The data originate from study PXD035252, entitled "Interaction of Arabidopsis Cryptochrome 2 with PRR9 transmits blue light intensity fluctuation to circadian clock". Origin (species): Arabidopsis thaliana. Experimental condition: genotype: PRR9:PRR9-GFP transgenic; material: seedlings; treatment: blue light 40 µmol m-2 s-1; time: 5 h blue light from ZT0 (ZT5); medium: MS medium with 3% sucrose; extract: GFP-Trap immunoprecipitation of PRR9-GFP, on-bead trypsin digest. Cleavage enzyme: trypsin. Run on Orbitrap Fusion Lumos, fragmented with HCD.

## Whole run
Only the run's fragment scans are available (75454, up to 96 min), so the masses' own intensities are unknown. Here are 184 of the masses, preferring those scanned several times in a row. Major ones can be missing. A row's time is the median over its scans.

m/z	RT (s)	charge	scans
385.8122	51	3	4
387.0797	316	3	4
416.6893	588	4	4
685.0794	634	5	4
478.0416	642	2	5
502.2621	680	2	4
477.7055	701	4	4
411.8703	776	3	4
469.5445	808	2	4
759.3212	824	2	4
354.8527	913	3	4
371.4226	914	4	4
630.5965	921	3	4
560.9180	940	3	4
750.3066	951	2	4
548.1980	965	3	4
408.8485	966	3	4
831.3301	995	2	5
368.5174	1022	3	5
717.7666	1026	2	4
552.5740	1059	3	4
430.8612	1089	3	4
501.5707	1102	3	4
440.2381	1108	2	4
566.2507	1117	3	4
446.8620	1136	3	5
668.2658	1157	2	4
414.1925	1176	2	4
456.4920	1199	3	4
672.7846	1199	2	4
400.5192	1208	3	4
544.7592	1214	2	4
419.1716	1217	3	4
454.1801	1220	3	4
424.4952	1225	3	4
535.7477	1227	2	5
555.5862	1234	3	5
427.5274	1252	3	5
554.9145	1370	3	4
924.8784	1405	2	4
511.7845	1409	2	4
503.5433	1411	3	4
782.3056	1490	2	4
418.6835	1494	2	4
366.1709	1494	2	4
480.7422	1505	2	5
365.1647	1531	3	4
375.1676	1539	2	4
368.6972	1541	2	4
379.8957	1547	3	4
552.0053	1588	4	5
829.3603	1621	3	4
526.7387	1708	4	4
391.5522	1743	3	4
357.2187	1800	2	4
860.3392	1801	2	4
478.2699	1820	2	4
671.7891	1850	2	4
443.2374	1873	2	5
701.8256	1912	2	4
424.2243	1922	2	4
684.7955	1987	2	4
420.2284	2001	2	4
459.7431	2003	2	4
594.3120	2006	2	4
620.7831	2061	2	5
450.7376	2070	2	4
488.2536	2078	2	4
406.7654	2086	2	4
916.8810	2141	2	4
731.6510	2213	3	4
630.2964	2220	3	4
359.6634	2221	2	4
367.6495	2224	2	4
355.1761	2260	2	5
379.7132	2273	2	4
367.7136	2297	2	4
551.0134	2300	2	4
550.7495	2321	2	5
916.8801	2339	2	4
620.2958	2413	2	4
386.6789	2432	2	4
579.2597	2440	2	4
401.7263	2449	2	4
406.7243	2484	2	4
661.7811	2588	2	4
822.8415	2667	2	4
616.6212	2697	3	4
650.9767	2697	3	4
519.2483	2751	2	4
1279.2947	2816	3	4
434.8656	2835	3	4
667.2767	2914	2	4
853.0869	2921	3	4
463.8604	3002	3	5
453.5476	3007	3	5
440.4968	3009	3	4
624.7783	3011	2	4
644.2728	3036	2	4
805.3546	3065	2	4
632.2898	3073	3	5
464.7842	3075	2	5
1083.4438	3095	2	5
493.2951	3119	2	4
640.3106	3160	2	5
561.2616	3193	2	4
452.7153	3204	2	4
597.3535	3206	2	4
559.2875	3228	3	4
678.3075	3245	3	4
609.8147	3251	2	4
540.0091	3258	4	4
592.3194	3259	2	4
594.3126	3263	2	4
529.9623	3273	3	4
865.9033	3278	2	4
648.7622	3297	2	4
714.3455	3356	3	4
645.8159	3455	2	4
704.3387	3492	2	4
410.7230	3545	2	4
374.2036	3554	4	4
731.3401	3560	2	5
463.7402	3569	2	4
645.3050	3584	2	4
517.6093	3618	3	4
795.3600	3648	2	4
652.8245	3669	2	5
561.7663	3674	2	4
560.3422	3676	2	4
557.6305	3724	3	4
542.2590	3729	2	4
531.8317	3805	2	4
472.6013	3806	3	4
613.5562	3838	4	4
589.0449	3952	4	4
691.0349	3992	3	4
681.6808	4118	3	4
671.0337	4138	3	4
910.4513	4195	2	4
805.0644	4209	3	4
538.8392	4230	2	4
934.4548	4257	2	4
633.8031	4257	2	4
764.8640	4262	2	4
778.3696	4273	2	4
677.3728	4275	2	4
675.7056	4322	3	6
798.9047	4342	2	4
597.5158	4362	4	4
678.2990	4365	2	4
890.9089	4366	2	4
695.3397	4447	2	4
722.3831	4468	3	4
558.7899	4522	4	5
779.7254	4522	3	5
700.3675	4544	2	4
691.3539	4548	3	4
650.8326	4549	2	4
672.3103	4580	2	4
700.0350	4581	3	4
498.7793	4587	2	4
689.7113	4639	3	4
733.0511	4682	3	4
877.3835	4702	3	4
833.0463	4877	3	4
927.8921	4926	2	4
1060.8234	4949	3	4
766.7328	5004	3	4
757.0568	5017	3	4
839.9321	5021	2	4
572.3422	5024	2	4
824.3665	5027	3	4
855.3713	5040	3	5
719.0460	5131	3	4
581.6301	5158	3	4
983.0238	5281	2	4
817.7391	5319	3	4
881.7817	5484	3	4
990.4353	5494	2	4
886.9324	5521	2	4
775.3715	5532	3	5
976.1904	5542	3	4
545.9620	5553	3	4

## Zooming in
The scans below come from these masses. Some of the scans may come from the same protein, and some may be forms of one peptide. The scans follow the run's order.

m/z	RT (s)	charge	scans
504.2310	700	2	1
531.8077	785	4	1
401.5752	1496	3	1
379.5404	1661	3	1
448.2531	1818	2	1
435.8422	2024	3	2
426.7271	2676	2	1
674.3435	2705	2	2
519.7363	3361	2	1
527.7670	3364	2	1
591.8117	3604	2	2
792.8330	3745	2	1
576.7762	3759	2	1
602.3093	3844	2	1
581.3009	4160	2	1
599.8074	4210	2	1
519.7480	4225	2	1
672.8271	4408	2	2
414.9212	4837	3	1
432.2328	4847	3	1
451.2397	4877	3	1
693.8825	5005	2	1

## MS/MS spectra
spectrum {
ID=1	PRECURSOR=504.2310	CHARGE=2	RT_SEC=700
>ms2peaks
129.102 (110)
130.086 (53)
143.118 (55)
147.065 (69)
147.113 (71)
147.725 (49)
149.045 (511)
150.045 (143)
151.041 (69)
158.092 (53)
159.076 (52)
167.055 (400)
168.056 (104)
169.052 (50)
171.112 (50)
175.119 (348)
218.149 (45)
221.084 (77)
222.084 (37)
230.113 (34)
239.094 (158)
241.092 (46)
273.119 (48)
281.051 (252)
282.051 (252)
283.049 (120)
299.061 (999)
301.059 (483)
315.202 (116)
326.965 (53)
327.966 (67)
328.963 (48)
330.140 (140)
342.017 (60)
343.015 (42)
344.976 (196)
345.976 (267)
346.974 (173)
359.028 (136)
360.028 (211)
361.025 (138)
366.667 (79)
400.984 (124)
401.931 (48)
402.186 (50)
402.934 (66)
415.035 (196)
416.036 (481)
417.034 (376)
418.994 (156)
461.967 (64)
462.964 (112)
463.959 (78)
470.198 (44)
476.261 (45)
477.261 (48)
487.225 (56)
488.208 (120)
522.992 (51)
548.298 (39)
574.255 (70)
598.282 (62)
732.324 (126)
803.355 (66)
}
Matched peaks: 175.12 y1 +R | 732.32 y7 | 366.67 y7++ | 158.09 y1-NH3
Matches:
1) KM[Oxidation]EAGGNER, 85%
From: Probable ADP-ribosylation factor GTPase-activating protein AGD6 (AGD6, Q9M354)

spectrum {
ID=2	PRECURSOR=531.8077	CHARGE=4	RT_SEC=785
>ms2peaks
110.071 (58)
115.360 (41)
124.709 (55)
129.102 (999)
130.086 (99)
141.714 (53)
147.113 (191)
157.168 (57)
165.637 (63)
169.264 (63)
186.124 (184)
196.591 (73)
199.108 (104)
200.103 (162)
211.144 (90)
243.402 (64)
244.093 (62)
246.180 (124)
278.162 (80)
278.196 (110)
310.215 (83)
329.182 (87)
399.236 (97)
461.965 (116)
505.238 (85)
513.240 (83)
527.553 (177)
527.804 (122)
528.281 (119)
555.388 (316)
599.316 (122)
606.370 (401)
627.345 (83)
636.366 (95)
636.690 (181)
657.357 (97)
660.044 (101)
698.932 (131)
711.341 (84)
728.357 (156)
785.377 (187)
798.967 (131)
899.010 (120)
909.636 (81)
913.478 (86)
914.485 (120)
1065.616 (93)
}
Matched peaks: 147.11 y1 +K | 246.18 y2 +V | 555.39 y5 +PIV | 278.20 y5++ | 606.37 y11++ | 698.93 y13++ +GK | 798.97 y15++ +AE | 899.01 y17++ +AE | 399.24 b4 | 528.28 b5 +E | 599.32 b6 +A | 728.36 b7 +E | 785.38 b8 +G | 913.48 b9 +K | 660.04 b19+++ | 129.10 y1-H2O | 130.09 y1-NH3 | 711.34 b7-NH3 | 527.55 precursor-NH3++++ | 186.12 internal GK | 200.10 internal AQ | 211.14 internal PI | 310.22 internal PIV | 657.36 internal PSESKK | 527.80 precursor-NH3++++ isotope
Matches:
1) KAQAEAEGKPSESKKPIVVK, 99%
From: Large ribosomal subunit protein eL8z (RPL7AA, P49692)

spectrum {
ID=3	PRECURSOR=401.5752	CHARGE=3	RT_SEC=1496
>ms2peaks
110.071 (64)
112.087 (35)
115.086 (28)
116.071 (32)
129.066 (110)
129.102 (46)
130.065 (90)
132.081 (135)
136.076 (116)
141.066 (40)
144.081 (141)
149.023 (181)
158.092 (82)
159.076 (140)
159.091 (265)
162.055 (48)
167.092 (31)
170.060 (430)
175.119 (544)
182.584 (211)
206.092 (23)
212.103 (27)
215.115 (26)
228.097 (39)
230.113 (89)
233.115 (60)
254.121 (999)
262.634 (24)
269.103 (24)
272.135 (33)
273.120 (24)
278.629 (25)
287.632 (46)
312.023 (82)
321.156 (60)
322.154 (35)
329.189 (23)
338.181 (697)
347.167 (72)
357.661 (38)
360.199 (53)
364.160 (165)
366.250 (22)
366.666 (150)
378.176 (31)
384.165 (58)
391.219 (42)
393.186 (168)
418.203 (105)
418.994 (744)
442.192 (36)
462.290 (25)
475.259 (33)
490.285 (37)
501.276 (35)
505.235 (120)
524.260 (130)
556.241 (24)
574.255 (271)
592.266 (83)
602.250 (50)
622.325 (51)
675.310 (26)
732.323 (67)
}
Matched peaks: 175.12 y1 +R | 329.19 y3 +PG | 501.28 y5 +AT | 391.22 b3 +RPH | 490.29 b4 +V | 158.09 y1-NH3 | 215.12 y2-NH3 | 462.29 a4 | 110.07 Imm-H | 112.09 Imm-R-NH3
Matches:
1) RPHVIVATPGR, 90%
From: DEAD-box ATP-dependent RNA helicase 10 (RH10, Q8GY84)

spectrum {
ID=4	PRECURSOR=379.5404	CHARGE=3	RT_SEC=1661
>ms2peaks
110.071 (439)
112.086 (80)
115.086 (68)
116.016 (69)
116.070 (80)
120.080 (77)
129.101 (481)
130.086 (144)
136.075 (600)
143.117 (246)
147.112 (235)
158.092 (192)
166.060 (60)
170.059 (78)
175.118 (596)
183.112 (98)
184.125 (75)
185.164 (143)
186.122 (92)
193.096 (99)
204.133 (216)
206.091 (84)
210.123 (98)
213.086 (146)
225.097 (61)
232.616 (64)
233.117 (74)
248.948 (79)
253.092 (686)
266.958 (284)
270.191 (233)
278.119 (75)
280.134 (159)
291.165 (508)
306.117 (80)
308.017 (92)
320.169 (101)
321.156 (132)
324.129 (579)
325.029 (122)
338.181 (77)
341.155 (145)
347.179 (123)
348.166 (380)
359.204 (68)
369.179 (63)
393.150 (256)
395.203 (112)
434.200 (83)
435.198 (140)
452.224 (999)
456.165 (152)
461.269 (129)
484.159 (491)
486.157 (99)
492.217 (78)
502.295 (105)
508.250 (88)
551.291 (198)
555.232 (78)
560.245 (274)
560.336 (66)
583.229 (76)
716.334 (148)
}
Matched peaks: 147.11 y1 +K | 204.13 y2 +G | 291.17 y3 +S | 461.27 y5 +GI | 560.34 y6 +V | 338.18 y7++ +D | 129.10 y1-H2O | 130.09 y1-NH3 | 186.12 y2-H2O | 210.12 b2-H2O | 347.18 b3-H2O | 348.17 b3-NH3 | 560.25 b5-NH3 | 280.13 b5-H2O++ | 716.33 b7-NH3 | 110.07 Imm-H
Matches:
1) QVHPDVGISGK, 99%
From: Histone H2B.4 (At2g37470, Q9ZUS0)

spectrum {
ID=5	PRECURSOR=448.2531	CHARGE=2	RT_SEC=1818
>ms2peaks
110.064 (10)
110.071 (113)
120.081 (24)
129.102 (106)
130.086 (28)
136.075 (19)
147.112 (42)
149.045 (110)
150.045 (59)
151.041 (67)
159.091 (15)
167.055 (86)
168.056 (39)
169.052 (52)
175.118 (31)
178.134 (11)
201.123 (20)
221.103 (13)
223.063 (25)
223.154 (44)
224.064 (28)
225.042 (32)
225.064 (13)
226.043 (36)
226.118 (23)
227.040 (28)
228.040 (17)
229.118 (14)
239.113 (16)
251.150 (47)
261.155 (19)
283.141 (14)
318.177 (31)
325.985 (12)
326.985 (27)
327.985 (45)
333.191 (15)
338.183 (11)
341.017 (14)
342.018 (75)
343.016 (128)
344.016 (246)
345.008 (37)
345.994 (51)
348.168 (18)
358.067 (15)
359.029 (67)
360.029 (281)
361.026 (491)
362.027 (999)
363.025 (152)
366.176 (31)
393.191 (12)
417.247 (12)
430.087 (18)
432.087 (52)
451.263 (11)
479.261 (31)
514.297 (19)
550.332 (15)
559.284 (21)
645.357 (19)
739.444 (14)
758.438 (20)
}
Matched peaks: 147.11 y1 +K | 261.16 y2 +N | 318.18 y3 +G | 417.25 y4 +V | 645.36 y6 +DL | 758.44 y7 +L | 251.15 b2 +HL | 366.18 b3 +D | 479.26 b4 +L | 129.10 y1-H2O | 130.09 y1-NH3 | 348.17 b3-H2O | 223.15 a2 | 338.18 a3 | 451.26 a4 | 110.07 Imm-H
Matches:
1) HLDLVGNK, 90%
From: Leucine-rich repeat-containing N-terminal plant-type domain-containing protein (At5g12940, A0A5S9Y5U7)

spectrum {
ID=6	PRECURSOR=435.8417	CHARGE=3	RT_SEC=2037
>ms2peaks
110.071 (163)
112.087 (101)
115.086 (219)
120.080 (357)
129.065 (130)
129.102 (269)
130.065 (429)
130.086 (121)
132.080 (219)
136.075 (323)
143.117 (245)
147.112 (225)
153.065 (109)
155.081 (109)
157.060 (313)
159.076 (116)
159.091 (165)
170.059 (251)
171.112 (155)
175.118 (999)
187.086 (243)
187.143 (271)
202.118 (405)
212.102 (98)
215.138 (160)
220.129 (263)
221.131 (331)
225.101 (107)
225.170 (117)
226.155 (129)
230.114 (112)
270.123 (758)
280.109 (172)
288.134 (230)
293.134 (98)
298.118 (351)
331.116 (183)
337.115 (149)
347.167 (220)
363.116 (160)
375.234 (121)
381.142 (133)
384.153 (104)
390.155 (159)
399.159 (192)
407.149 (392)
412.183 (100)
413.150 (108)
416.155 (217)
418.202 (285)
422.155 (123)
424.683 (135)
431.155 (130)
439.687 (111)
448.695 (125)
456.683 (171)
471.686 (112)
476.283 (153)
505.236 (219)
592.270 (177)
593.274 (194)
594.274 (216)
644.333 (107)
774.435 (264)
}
Matched peaks: -
Matches: unassigned

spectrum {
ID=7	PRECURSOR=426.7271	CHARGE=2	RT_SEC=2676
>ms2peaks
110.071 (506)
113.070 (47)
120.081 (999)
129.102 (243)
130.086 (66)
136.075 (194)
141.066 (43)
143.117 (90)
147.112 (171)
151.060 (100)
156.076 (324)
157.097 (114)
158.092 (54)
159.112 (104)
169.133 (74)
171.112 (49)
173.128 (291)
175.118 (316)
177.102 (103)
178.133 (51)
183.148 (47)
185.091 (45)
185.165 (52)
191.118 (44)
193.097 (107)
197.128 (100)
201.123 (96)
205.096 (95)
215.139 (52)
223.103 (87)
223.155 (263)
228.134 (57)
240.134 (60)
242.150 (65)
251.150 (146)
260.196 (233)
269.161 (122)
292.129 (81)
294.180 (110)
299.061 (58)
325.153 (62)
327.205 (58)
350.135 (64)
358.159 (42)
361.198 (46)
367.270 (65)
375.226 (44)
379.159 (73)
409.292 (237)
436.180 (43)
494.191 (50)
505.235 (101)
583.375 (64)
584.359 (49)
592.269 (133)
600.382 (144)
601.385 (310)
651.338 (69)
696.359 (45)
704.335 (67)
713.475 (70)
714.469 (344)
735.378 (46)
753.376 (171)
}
Matched peaks: 147.11 y1 +K | 260.20 y2 +I | 375.23 y3 +D | 696.36 y6 +SSF | 753.38 y7 +G | 157.10 b2 +VG | 130.09 y1-NH3 | 129.10 a2 | 350.14 internal SFD | 379.16 internal GSSF | 120.08 Imm-F
Matches:
1) VGSSFDIK, 98%
From: Regulator of chromosome condensation (RCC1) family with FYVE zinc finger domain-containing protein (At5g12350, F4K0X5)

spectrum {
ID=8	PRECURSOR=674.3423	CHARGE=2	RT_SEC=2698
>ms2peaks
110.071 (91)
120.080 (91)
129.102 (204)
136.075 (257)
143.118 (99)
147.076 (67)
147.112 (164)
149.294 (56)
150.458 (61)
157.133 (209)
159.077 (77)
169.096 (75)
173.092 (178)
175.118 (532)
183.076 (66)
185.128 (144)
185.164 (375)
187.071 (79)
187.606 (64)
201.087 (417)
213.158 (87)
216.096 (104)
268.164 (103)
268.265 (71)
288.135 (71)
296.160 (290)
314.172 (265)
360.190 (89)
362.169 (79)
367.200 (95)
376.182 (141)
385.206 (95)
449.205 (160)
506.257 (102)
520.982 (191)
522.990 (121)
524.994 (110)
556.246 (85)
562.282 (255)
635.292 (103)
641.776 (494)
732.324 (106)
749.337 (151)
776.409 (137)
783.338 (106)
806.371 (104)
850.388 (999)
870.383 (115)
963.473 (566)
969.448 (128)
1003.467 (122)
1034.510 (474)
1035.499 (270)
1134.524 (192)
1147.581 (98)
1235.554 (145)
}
Matched peaks: 175.12 y1 +R | 506.26 y4 +ETT | 635.29 y5 +E | 749.34 y6 +N | 850.39 y7 +T | 963.47 y8 +I | 1034.51 y9 +A | 1147.58 y10 +L | 201.09 b2 +EA | 314.17 b3 +L | 385.21 b4 +A | 360.19 y3-NH3 | 183.08 b2-H2O | 296.16 b3-H2O | 367.20 b4-H2O | 173.09 a2 | 157.13 internal AL-CO | 185.13 internal AL | 216.10 internal TN
Matches:
1) EALAITNEETTR, 99%
From: Regulator of chromosome condensation (RCC1) family with FYVE zinc finger domain-containing protein (At5g12350, F4K0X5)

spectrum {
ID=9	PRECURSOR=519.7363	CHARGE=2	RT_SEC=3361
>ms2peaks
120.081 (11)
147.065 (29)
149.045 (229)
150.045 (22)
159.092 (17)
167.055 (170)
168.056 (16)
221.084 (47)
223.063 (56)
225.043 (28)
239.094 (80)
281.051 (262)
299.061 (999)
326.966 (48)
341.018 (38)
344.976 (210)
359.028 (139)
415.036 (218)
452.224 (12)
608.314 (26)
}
Matched peaks: 452.22 y3 +NYR | 608.31 y5 +GV | 159.09 Imm-W
Matches:
1) EDWGVNYR, 65%
From: Kinesin-like protein KIN-14J (KIN14J, B3H6Z8) (or a close relative), if the peptide is right

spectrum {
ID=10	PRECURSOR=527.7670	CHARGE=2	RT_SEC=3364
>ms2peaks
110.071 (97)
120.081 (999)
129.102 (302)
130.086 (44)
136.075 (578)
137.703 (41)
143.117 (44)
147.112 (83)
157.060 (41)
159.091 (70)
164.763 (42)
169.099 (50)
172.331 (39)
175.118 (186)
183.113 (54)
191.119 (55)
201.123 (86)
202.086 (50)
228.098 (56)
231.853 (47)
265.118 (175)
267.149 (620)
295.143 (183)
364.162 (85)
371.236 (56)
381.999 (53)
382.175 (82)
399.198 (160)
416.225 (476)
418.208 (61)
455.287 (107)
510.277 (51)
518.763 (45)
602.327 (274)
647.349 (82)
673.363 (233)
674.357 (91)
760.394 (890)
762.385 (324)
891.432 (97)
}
Matched peaks: 175.12 y1 +R | 416.23 y4 +PGS | 602.33 y6 +SV | 673.36 y7 +A | 760.39 y8 +S | 295.14 b2 +FF | 382.18 b3 +S | 399.20 y4-NH3 | 364.16 b3-H2O | 267.15 a2 | 518.76 precursor-H2O++ | 120.08 Imm-F
Matches:
1) FFSASVPGSR, 80%
From: Regulator of chromosome condensation (RCC1) family with FYVE zinc finger domain-containing protein (At5g12350, F4K0X5), if the peptide is right

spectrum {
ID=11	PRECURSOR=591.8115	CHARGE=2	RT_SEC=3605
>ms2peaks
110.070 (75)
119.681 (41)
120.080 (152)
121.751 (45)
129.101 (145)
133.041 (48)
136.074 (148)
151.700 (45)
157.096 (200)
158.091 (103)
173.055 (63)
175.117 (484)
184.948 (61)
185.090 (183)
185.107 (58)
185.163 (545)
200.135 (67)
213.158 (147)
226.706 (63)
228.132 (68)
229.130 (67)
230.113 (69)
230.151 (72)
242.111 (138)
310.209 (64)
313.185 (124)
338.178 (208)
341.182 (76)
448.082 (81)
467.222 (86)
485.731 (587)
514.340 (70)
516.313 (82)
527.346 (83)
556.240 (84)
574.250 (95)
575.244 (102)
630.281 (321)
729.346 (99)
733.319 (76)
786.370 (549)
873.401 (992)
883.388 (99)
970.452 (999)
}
Matched peaks: 175.12 y1 +R | 338.18 y2 +Y | 467.22 y3 +E | 630.28 y4 +Y | 729.35 y5 +V | 786.37 y6 +G | 873.40 y7 +S | 970.45 y8 +P | 485.73 y8++ | 213.16 b2 +VL | 310.21 b3 +P | 158.09 y1-NH3 | 185.16 a2 | 129.10 internal GV-CO | 157.10 internal GV | 185.09 internal PS | 242.11 internal PSG | 136.07 Imm-Y
Matches:
1) VLPSGVYEYR, 99%
From: SNF1-related protein kinase regulatory subunit beta-2 (KINB2, Q9SCY5)

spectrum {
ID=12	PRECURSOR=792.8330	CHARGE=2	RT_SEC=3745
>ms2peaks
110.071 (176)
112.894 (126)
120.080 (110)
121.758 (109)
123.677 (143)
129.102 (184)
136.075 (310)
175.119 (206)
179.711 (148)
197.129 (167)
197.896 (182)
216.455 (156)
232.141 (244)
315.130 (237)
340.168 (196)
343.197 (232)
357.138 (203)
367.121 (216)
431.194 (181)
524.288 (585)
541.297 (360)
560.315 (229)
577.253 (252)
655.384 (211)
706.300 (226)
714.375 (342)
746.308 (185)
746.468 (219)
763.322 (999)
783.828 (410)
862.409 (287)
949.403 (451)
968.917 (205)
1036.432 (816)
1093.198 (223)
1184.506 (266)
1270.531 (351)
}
Matched peaks: 175.12 y1 +R | 232.14 y2 +G | 577.25 y5 +ESE | 706.30 y6 +E | 763.32 y7 +G | 949.40 y8 +W | 1036.43 y9 +S | 1270.53 y11 +SF | 315.13 b3 +QGE | 783.83 precursor-H2O++ | 120.08 Imm-F
Matches:
1) QGESFSWGEESEGR, 99%
From: Regulator of chromosome condensation (RCC1) family with FYVE zinc finger domain-containing protein (At5g12350, F4K0X5)

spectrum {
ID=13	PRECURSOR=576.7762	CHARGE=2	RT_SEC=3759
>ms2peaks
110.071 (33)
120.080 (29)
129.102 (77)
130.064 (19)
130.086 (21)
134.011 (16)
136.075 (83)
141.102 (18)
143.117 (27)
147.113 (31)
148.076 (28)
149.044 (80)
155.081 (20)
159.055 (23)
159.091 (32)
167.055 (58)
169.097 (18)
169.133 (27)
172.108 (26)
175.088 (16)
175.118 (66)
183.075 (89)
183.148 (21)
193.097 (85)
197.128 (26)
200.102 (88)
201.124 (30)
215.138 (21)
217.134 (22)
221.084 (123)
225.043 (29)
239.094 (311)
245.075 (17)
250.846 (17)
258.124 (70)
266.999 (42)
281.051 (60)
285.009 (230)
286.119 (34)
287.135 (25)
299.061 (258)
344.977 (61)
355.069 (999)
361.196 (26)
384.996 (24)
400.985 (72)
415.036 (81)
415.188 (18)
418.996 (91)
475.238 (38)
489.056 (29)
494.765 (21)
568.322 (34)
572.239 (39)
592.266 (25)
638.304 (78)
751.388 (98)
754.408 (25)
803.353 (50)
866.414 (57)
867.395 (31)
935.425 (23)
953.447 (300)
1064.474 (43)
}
Matched peaks: 175.12 y1 +R | 361.20 y2 +W | 475.24 y3 +N | 638.30 y4 +Y | 751.39 y5 +L | 866.41 y6 +D | 953.45 y7 +S | 200.10 b2 +AQ | 287.14 b3 +S | 1064.47 y8-NH3 | 183.08 b2-NH3 | 172.11 a2 | 136.08 Imm-Y | 159.09 Imm-W
Matches:
1) AQSDLYNWR, 99%
From: Phosphoserine aminotransferase 2, chloroplastic (PSAT2, Q9SHP0)

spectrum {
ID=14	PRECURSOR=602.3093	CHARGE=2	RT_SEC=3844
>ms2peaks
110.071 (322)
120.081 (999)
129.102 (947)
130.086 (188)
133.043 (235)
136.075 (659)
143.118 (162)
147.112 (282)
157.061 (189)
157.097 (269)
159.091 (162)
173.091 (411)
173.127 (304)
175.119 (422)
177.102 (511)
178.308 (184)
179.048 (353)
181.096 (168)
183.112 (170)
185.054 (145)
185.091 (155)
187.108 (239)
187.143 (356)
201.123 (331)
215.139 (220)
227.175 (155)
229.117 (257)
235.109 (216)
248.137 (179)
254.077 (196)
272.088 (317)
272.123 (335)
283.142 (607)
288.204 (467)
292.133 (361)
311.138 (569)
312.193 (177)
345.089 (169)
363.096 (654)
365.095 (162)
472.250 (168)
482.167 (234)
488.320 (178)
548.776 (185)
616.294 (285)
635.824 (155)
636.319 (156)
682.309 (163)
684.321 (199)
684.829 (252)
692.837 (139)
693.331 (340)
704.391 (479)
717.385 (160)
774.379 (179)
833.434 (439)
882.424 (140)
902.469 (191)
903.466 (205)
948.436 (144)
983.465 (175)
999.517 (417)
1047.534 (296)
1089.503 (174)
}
Matched peaks: 175.12 y1 +R | 288.20 y2 +L | 488.32 y4 +SI | 704.39 y6 +TD | 833.43 y7 +E | 1047.53 y9 +DV | 157.10 b2 +GV | 272.12 b3 +D | 129.10 a2
Matches:
1) GVDVETDSILR, 90%
From: Kinesin-like protein KIN-14J (KIN14J, B3H6Z8)

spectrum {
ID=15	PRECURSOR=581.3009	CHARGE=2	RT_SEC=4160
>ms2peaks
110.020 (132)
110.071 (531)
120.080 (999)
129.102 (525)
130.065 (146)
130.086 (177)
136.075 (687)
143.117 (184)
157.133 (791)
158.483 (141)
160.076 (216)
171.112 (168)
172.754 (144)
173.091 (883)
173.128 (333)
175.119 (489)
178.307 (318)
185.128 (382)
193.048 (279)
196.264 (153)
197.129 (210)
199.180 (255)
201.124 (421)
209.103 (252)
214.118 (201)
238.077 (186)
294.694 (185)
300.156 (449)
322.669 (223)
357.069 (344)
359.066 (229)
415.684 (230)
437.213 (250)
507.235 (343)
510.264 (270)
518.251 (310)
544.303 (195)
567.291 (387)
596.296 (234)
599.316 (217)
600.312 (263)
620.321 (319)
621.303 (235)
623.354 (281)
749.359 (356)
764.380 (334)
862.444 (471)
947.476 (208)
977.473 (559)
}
Matched peaks: 175.12 y1 +R | 507.24 y4 +SMN | 620.32 y5 +L | 749.36 y6 +E | 862.44 y7 +L | 977.47 y8 +D | 185.13 b2 +LA | 300.16 b3 +D | 157.13 a2
Matches:
1) LADLELSMNR, 99%
From: Leucine-rich repeat-containing N-terminal plant-type domain-containing protein (At5g12940, A0A5S9Y5U7)

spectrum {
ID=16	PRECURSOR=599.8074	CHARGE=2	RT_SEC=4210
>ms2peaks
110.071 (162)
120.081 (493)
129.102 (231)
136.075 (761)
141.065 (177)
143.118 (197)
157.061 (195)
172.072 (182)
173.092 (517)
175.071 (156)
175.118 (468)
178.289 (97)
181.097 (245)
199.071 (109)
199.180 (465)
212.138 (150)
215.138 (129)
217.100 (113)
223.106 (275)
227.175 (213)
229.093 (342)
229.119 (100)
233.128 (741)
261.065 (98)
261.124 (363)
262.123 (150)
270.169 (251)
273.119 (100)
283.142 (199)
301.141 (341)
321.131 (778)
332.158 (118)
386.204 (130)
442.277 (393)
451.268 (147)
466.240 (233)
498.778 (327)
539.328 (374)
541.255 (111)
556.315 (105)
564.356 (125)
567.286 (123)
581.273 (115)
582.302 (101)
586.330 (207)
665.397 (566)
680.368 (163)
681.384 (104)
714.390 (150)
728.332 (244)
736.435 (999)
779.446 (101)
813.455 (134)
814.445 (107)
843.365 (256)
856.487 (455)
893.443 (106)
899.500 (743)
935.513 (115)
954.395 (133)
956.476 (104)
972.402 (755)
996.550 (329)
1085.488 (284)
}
Matched peaks: 175.12 y1 +R | 451.27 y3 +YI | 564.36 y4 +I | 665.40 y5 +T | 736.44 y6 +A | 899.50 y7 +Y | 996.55 y8 +P | 498.78 y8++ | 175.07 a2 | 332.16 internal PYA | 136.08 Imm-Y
Matches:
1) SDPYATIYIR, 99%
From: Calcium-dependent lipid-binding protein (CLB, Q9LEX1)

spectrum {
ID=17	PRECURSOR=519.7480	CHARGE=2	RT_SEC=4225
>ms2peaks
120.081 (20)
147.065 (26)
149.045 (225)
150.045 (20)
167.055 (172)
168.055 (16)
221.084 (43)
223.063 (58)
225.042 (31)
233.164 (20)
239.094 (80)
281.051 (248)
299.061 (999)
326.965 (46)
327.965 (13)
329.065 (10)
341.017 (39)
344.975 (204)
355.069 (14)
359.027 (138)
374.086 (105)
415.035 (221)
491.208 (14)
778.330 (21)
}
Matched peaks: 491.21 y5 | 778.33 y7 +TW | 233.16 a2 | 120.08 Imm-F
Matches:
1) LFTWGDGDK, 90%
From: Regulator of chromosome condensation (RCC1) family with FYVE zinc finger domain-containing protein (At5g12350, F4K0X5)

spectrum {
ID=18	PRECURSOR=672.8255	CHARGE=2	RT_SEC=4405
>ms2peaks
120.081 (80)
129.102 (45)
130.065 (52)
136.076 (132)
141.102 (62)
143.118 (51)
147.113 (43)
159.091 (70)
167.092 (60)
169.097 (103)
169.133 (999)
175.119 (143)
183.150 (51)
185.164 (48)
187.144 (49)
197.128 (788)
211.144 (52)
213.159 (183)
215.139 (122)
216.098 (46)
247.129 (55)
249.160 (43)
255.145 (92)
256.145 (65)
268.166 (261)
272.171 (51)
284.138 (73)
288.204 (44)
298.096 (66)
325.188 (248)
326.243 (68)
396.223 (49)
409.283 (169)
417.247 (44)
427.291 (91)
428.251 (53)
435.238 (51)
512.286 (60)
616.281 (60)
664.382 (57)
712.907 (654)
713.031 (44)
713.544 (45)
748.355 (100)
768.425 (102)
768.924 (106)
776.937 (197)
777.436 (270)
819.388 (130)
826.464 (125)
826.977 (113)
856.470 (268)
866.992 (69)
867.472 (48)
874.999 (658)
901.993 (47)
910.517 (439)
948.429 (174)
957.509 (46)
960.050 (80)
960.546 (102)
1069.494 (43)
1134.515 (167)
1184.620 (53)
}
Matched peaks: 175.12 y1 +R | 288.20 y2 +L | 417.25 y3 +E | 748.36 y6 +SED | 819.39 y7 +A | 948.43 y8 +E | 1134.52 y9 +W | 616.28 y10++ +P | 211.14 b2 +LP | 183.15 a2 | 159.09 Imm-W
Matches:
1) LPWEASEDELR, 90%
From: Kinesin-like protein KIN-14J (KIN14J, B3H6Z8)

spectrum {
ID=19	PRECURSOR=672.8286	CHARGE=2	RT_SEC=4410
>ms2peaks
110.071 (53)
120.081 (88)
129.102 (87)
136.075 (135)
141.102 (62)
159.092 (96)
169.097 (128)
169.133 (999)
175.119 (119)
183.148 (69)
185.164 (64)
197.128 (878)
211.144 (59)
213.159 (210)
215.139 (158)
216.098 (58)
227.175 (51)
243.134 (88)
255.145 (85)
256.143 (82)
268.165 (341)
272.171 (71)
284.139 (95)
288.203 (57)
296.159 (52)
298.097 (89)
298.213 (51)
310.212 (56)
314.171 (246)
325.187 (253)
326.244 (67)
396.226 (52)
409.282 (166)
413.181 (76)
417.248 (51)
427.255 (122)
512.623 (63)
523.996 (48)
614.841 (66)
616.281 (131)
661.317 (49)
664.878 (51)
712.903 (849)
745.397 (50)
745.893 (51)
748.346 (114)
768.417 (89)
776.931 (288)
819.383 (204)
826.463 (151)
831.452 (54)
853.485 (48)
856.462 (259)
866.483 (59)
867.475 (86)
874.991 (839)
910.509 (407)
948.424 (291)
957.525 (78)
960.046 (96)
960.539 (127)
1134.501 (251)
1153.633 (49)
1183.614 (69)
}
The same precursor as scan 18 and at about the same time. Shared peaks include scan 18's y1, y2, y3, y6, y7, y8, y9 and y10++.
Matched peaks: 175.12 y1 +R | 288.20 y2 +L | 417.25 y3 +E | 661.32 y5 +ED | 748.35 y6 +S | 819.38 y7 +A | 948.42 y8 +E | 1134.50 y9 +W | 616.28 y10++ +P | 211.14 b2 +LP | 183.15 a2 | 159.09 Imm-W
Matches:
1) LPWEASEDELR, 90%
From: Kinesin-like protein KIN-14J (KIN14J, B3H6Z8)

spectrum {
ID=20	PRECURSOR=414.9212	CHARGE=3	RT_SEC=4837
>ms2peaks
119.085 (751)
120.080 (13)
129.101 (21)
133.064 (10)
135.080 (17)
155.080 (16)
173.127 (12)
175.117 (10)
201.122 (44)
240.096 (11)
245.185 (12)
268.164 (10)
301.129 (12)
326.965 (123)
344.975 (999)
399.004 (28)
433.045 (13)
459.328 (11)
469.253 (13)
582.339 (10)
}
Matched peaks: 459.33 y4 | 129.10 y1-H2O | 201.12 a2
Matches:
1) DIEQALIALKK via the M+1 peak, 55%
From: Regulator of chromosome condensation (RCC1) family with FYVE zinc finger domain-containing protein (At5g12350, F4K0X5), if the peptide is right

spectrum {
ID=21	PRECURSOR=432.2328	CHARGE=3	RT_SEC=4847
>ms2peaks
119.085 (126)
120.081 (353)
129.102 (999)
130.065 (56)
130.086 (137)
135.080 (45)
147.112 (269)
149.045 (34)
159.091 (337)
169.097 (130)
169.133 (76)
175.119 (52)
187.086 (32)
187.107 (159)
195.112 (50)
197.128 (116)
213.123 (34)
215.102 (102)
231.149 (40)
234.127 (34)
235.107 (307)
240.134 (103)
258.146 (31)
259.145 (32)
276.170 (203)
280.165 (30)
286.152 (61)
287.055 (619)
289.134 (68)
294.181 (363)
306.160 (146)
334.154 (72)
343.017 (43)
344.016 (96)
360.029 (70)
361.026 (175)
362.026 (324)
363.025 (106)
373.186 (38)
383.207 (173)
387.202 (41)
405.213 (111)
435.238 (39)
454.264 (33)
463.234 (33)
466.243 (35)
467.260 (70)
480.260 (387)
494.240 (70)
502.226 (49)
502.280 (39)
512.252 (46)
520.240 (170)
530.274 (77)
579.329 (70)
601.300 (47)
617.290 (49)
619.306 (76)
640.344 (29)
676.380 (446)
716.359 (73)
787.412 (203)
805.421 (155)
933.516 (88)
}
Matched peaks: 147.11 y1 +K | 294.18 y2 +F | 480.26 y3 +W | 579.33 y4 +V | 676.38 y5 +P | 805.42 y6 +E | 933.52 y7 +K | 467.26 y7++ | 215.10 b2 +VD | 619.31 b5 +FKE | 716.36 b6 +P | 129.10 y1-H2O | 130.09 y1-NH3 | 276.17 y2-H2O | 463.23 y3-NH3 | 787.41 y6-H2O | 601.30 b5-H2O | 187.11 a2 | 383.21 internal PVW | 387.20 internal FKE-H2O | 405.21 internal FKE | 454.26 internal KEPV | 512.25 internal EPVW | 520.24 internal DFKE | 530.27 internal PVWF | 120.08 Imm-F | 159.09 Imm-W
Matches:
1) VDFKEPVWFK, 99%
From: Chlorophyll a-b binding protein 3, chloroplastic (LHCB3, Q9S7M0)

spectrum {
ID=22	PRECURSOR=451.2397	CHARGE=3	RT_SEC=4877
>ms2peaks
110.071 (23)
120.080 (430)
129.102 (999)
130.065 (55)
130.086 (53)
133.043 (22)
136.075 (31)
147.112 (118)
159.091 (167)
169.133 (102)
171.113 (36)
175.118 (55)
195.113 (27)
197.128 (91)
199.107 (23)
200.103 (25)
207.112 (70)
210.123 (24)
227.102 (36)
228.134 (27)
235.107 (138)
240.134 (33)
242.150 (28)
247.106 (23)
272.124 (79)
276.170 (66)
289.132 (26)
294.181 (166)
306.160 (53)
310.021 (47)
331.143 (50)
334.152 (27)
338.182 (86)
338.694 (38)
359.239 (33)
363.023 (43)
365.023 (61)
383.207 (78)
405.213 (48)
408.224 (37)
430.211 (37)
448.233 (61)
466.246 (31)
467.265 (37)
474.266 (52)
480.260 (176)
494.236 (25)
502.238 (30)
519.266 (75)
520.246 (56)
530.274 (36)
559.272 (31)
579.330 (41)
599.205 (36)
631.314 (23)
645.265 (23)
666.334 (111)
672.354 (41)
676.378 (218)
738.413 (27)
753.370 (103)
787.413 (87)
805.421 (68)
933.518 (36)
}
Against scan 21, the neutral mass is about 57.02 Da heavier. The peaks in common include that scan's y1, y2, y3, y4, y5, y6, y7 and y7++. Moved by the same mass: that scan's b2 to 272.12.
Matched peaks: 147.11 y1 +K | 294.18 y2 +F | 480.26 y3 +W | 579.33 y4 +V | 676.38 y5 +P | 338.69 y5++ | 805.42 y6 +E | 933.52 y7 +K | 467.27 y7++ | 272.12 b2 +[Carbamidomethyl]-VD | 130.09 y1-NH3 | 276.17 y2-H2O | 787.41 y6-H2O | 129.10 a1 | 169.13 internal PV-CO | 197.13 internal PV | 199.11 internal EP-CO | 227.10 internal EP | 306.16 internal WF-CO | 334.15 internal WF | 383.21 internal PVW | 405.21 internal FKE | 530.27 internal PVWF | 120.08 Imm-F | 159.09 Imm-W
Matches:
1) [Carbamidomethyl]-VDFKEPVWFK, 70%
From: Chlorophyll a-b binding protein 3, chloroplastic (LHCB3, Q9S7M0), if the peptide is right

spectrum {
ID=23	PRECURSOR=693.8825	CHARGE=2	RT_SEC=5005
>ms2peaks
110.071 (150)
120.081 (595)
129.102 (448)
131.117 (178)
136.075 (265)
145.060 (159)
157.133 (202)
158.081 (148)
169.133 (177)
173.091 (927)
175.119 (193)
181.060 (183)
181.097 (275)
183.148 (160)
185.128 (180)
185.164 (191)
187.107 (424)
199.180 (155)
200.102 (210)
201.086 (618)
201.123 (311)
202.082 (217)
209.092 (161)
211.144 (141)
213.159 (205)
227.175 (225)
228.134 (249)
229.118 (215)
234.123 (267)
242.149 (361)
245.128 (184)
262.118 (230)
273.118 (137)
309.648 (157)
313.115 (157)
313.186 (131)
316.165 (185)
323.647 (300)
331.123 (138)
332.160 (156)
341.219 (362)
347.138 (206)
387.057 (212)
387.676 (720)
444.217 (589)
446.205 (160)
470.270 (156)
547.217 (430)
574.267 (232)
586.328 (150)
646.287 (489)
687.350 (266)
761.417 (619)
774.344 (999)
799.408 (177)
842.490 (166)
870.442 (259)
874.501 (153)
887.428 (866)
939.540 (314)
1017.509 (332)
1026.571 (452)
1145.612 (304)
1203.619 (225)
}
Matched peaks: 761.42 y7 | 874.50 y8 +L | 1145.61 y11 +AEA | 242.15 b2 +IQ | 313.19 b3 +A | 129.10 y1-H2O | 187.11 y2-NH3 | 120.08 Imm-F
Matches:
1) IQAEALPFALEGK, 75%
2) NFVSPPNMIVIR, 15%
From: DEAD-box ATP-dependent RNA helicase 10 (RH10, Q8GY84), if the peptide is right

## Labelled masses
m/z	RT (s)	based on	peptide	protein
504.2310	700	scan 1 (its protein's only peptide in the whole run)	KM[Oxidation]EAGGNER	AGD6 (rests on one peptide)
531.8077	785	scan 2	KAQAEAEGKPSESKKPIVVK	RPL7AA
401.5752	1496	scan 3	RPHVIVATPGR	RH10
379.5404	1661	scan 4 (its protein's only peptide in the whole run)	QVHPDVGISGK	At2g37470 (rests on one peptide)
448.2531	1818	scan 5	HLDLVGNK	Leucine-rich repeat-containing N-terminal plant-type domain-containing protein (A0A5S9Y5U7)
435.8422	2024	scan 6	no label	-
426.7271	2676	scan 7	VGSSFDIK	Regulator of chromosome condensation (RCC1) family with FYVE zinc finger domain-containing protein (F4K0X5)
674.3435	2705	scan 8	EALAITNEETTR	Regulator of chromosome condensation (RCC1) family with FYVE zinc finger domain-containing protein (F4K0X5)
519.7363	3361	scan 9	EDWGVNYR (uncertain)	KIN14J (or a close relative), if the peptide is right
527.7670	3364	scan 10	FFSASVPGSR (uncertain)	Regulator of chromosome condensation (RCC1) family with FYVE zinc finger domain-containing protein (F4K0X5), if the peptide is right
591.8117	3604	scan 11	VLPSGVYEYR	KINB2
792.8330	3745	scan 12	QGESFSWGEESEGR	Regulator of chromosome condensation (RCC1) family with FYVE zinc finger domain-containing protein (F4K0X5)
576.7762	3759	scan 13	AQSDLYNWR	PSAT2
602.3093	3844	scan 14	GVDVETDSILR	KIN14J
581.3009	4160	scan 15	LADLELSMNR	Leucine-rich repeat-containing N-terminal plant-type domain-containing protein (A0A5S9Y5U7)
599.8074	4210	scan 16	SDPYATIYIR	CLB
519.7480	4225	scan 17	LFTWGDGDK	Regulator of chromosome condensation (RCC1) family with FYVE zinc finger domain-containing protein (F4K0X5)
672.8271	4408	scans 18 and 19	LPWEASEDELR	KIN14J
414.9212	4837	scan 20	DIEQALIALKK via the M+1 peak (uncertain)	Regulator of chromosome condensation (RCC1) family with FYVE zinc finger domain-containing protein (F4K0X5), if the peptide is right
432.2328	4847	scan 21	VDFKEPVWFK	LHCB3
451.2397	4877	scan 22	[Carbamidomethyl]-VDFKEPVWFK (uncertain)	LHCB3, if the peptide is right
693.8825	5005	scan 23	IQAEALPFALEGK (uncertain)	RH10, if the peptide is right

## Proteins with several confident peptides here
- Scans 5 and 15: 2 peptides of Leucine-rich repeat-containing N-terminal plant-type domain-containing protein (At5g12940, A0A5S9Y5U7). These scans cover residues 138-145 and 232-241 of its 371 residues.
- Scans 7, 8, 12 and 17: 4 peptides of Regulator of chromosome condensation (RCC1) family with FYVE zinc finger domain-containing protein (At5g12350, F4K0X5). These scans cover residues 286-293, 326-339, 498-506 and 904-915 of its 1075 residues. Scans 10 and 20 may belong here too.
- Scans 14, 18 and 19: 2 peptides of Kinesin-like protein KIN-14J (KIN14J, B3H6Z8). These scans cover residues 58-68 and 689-699 of its 1071 residues. Scan 9 may belong here too.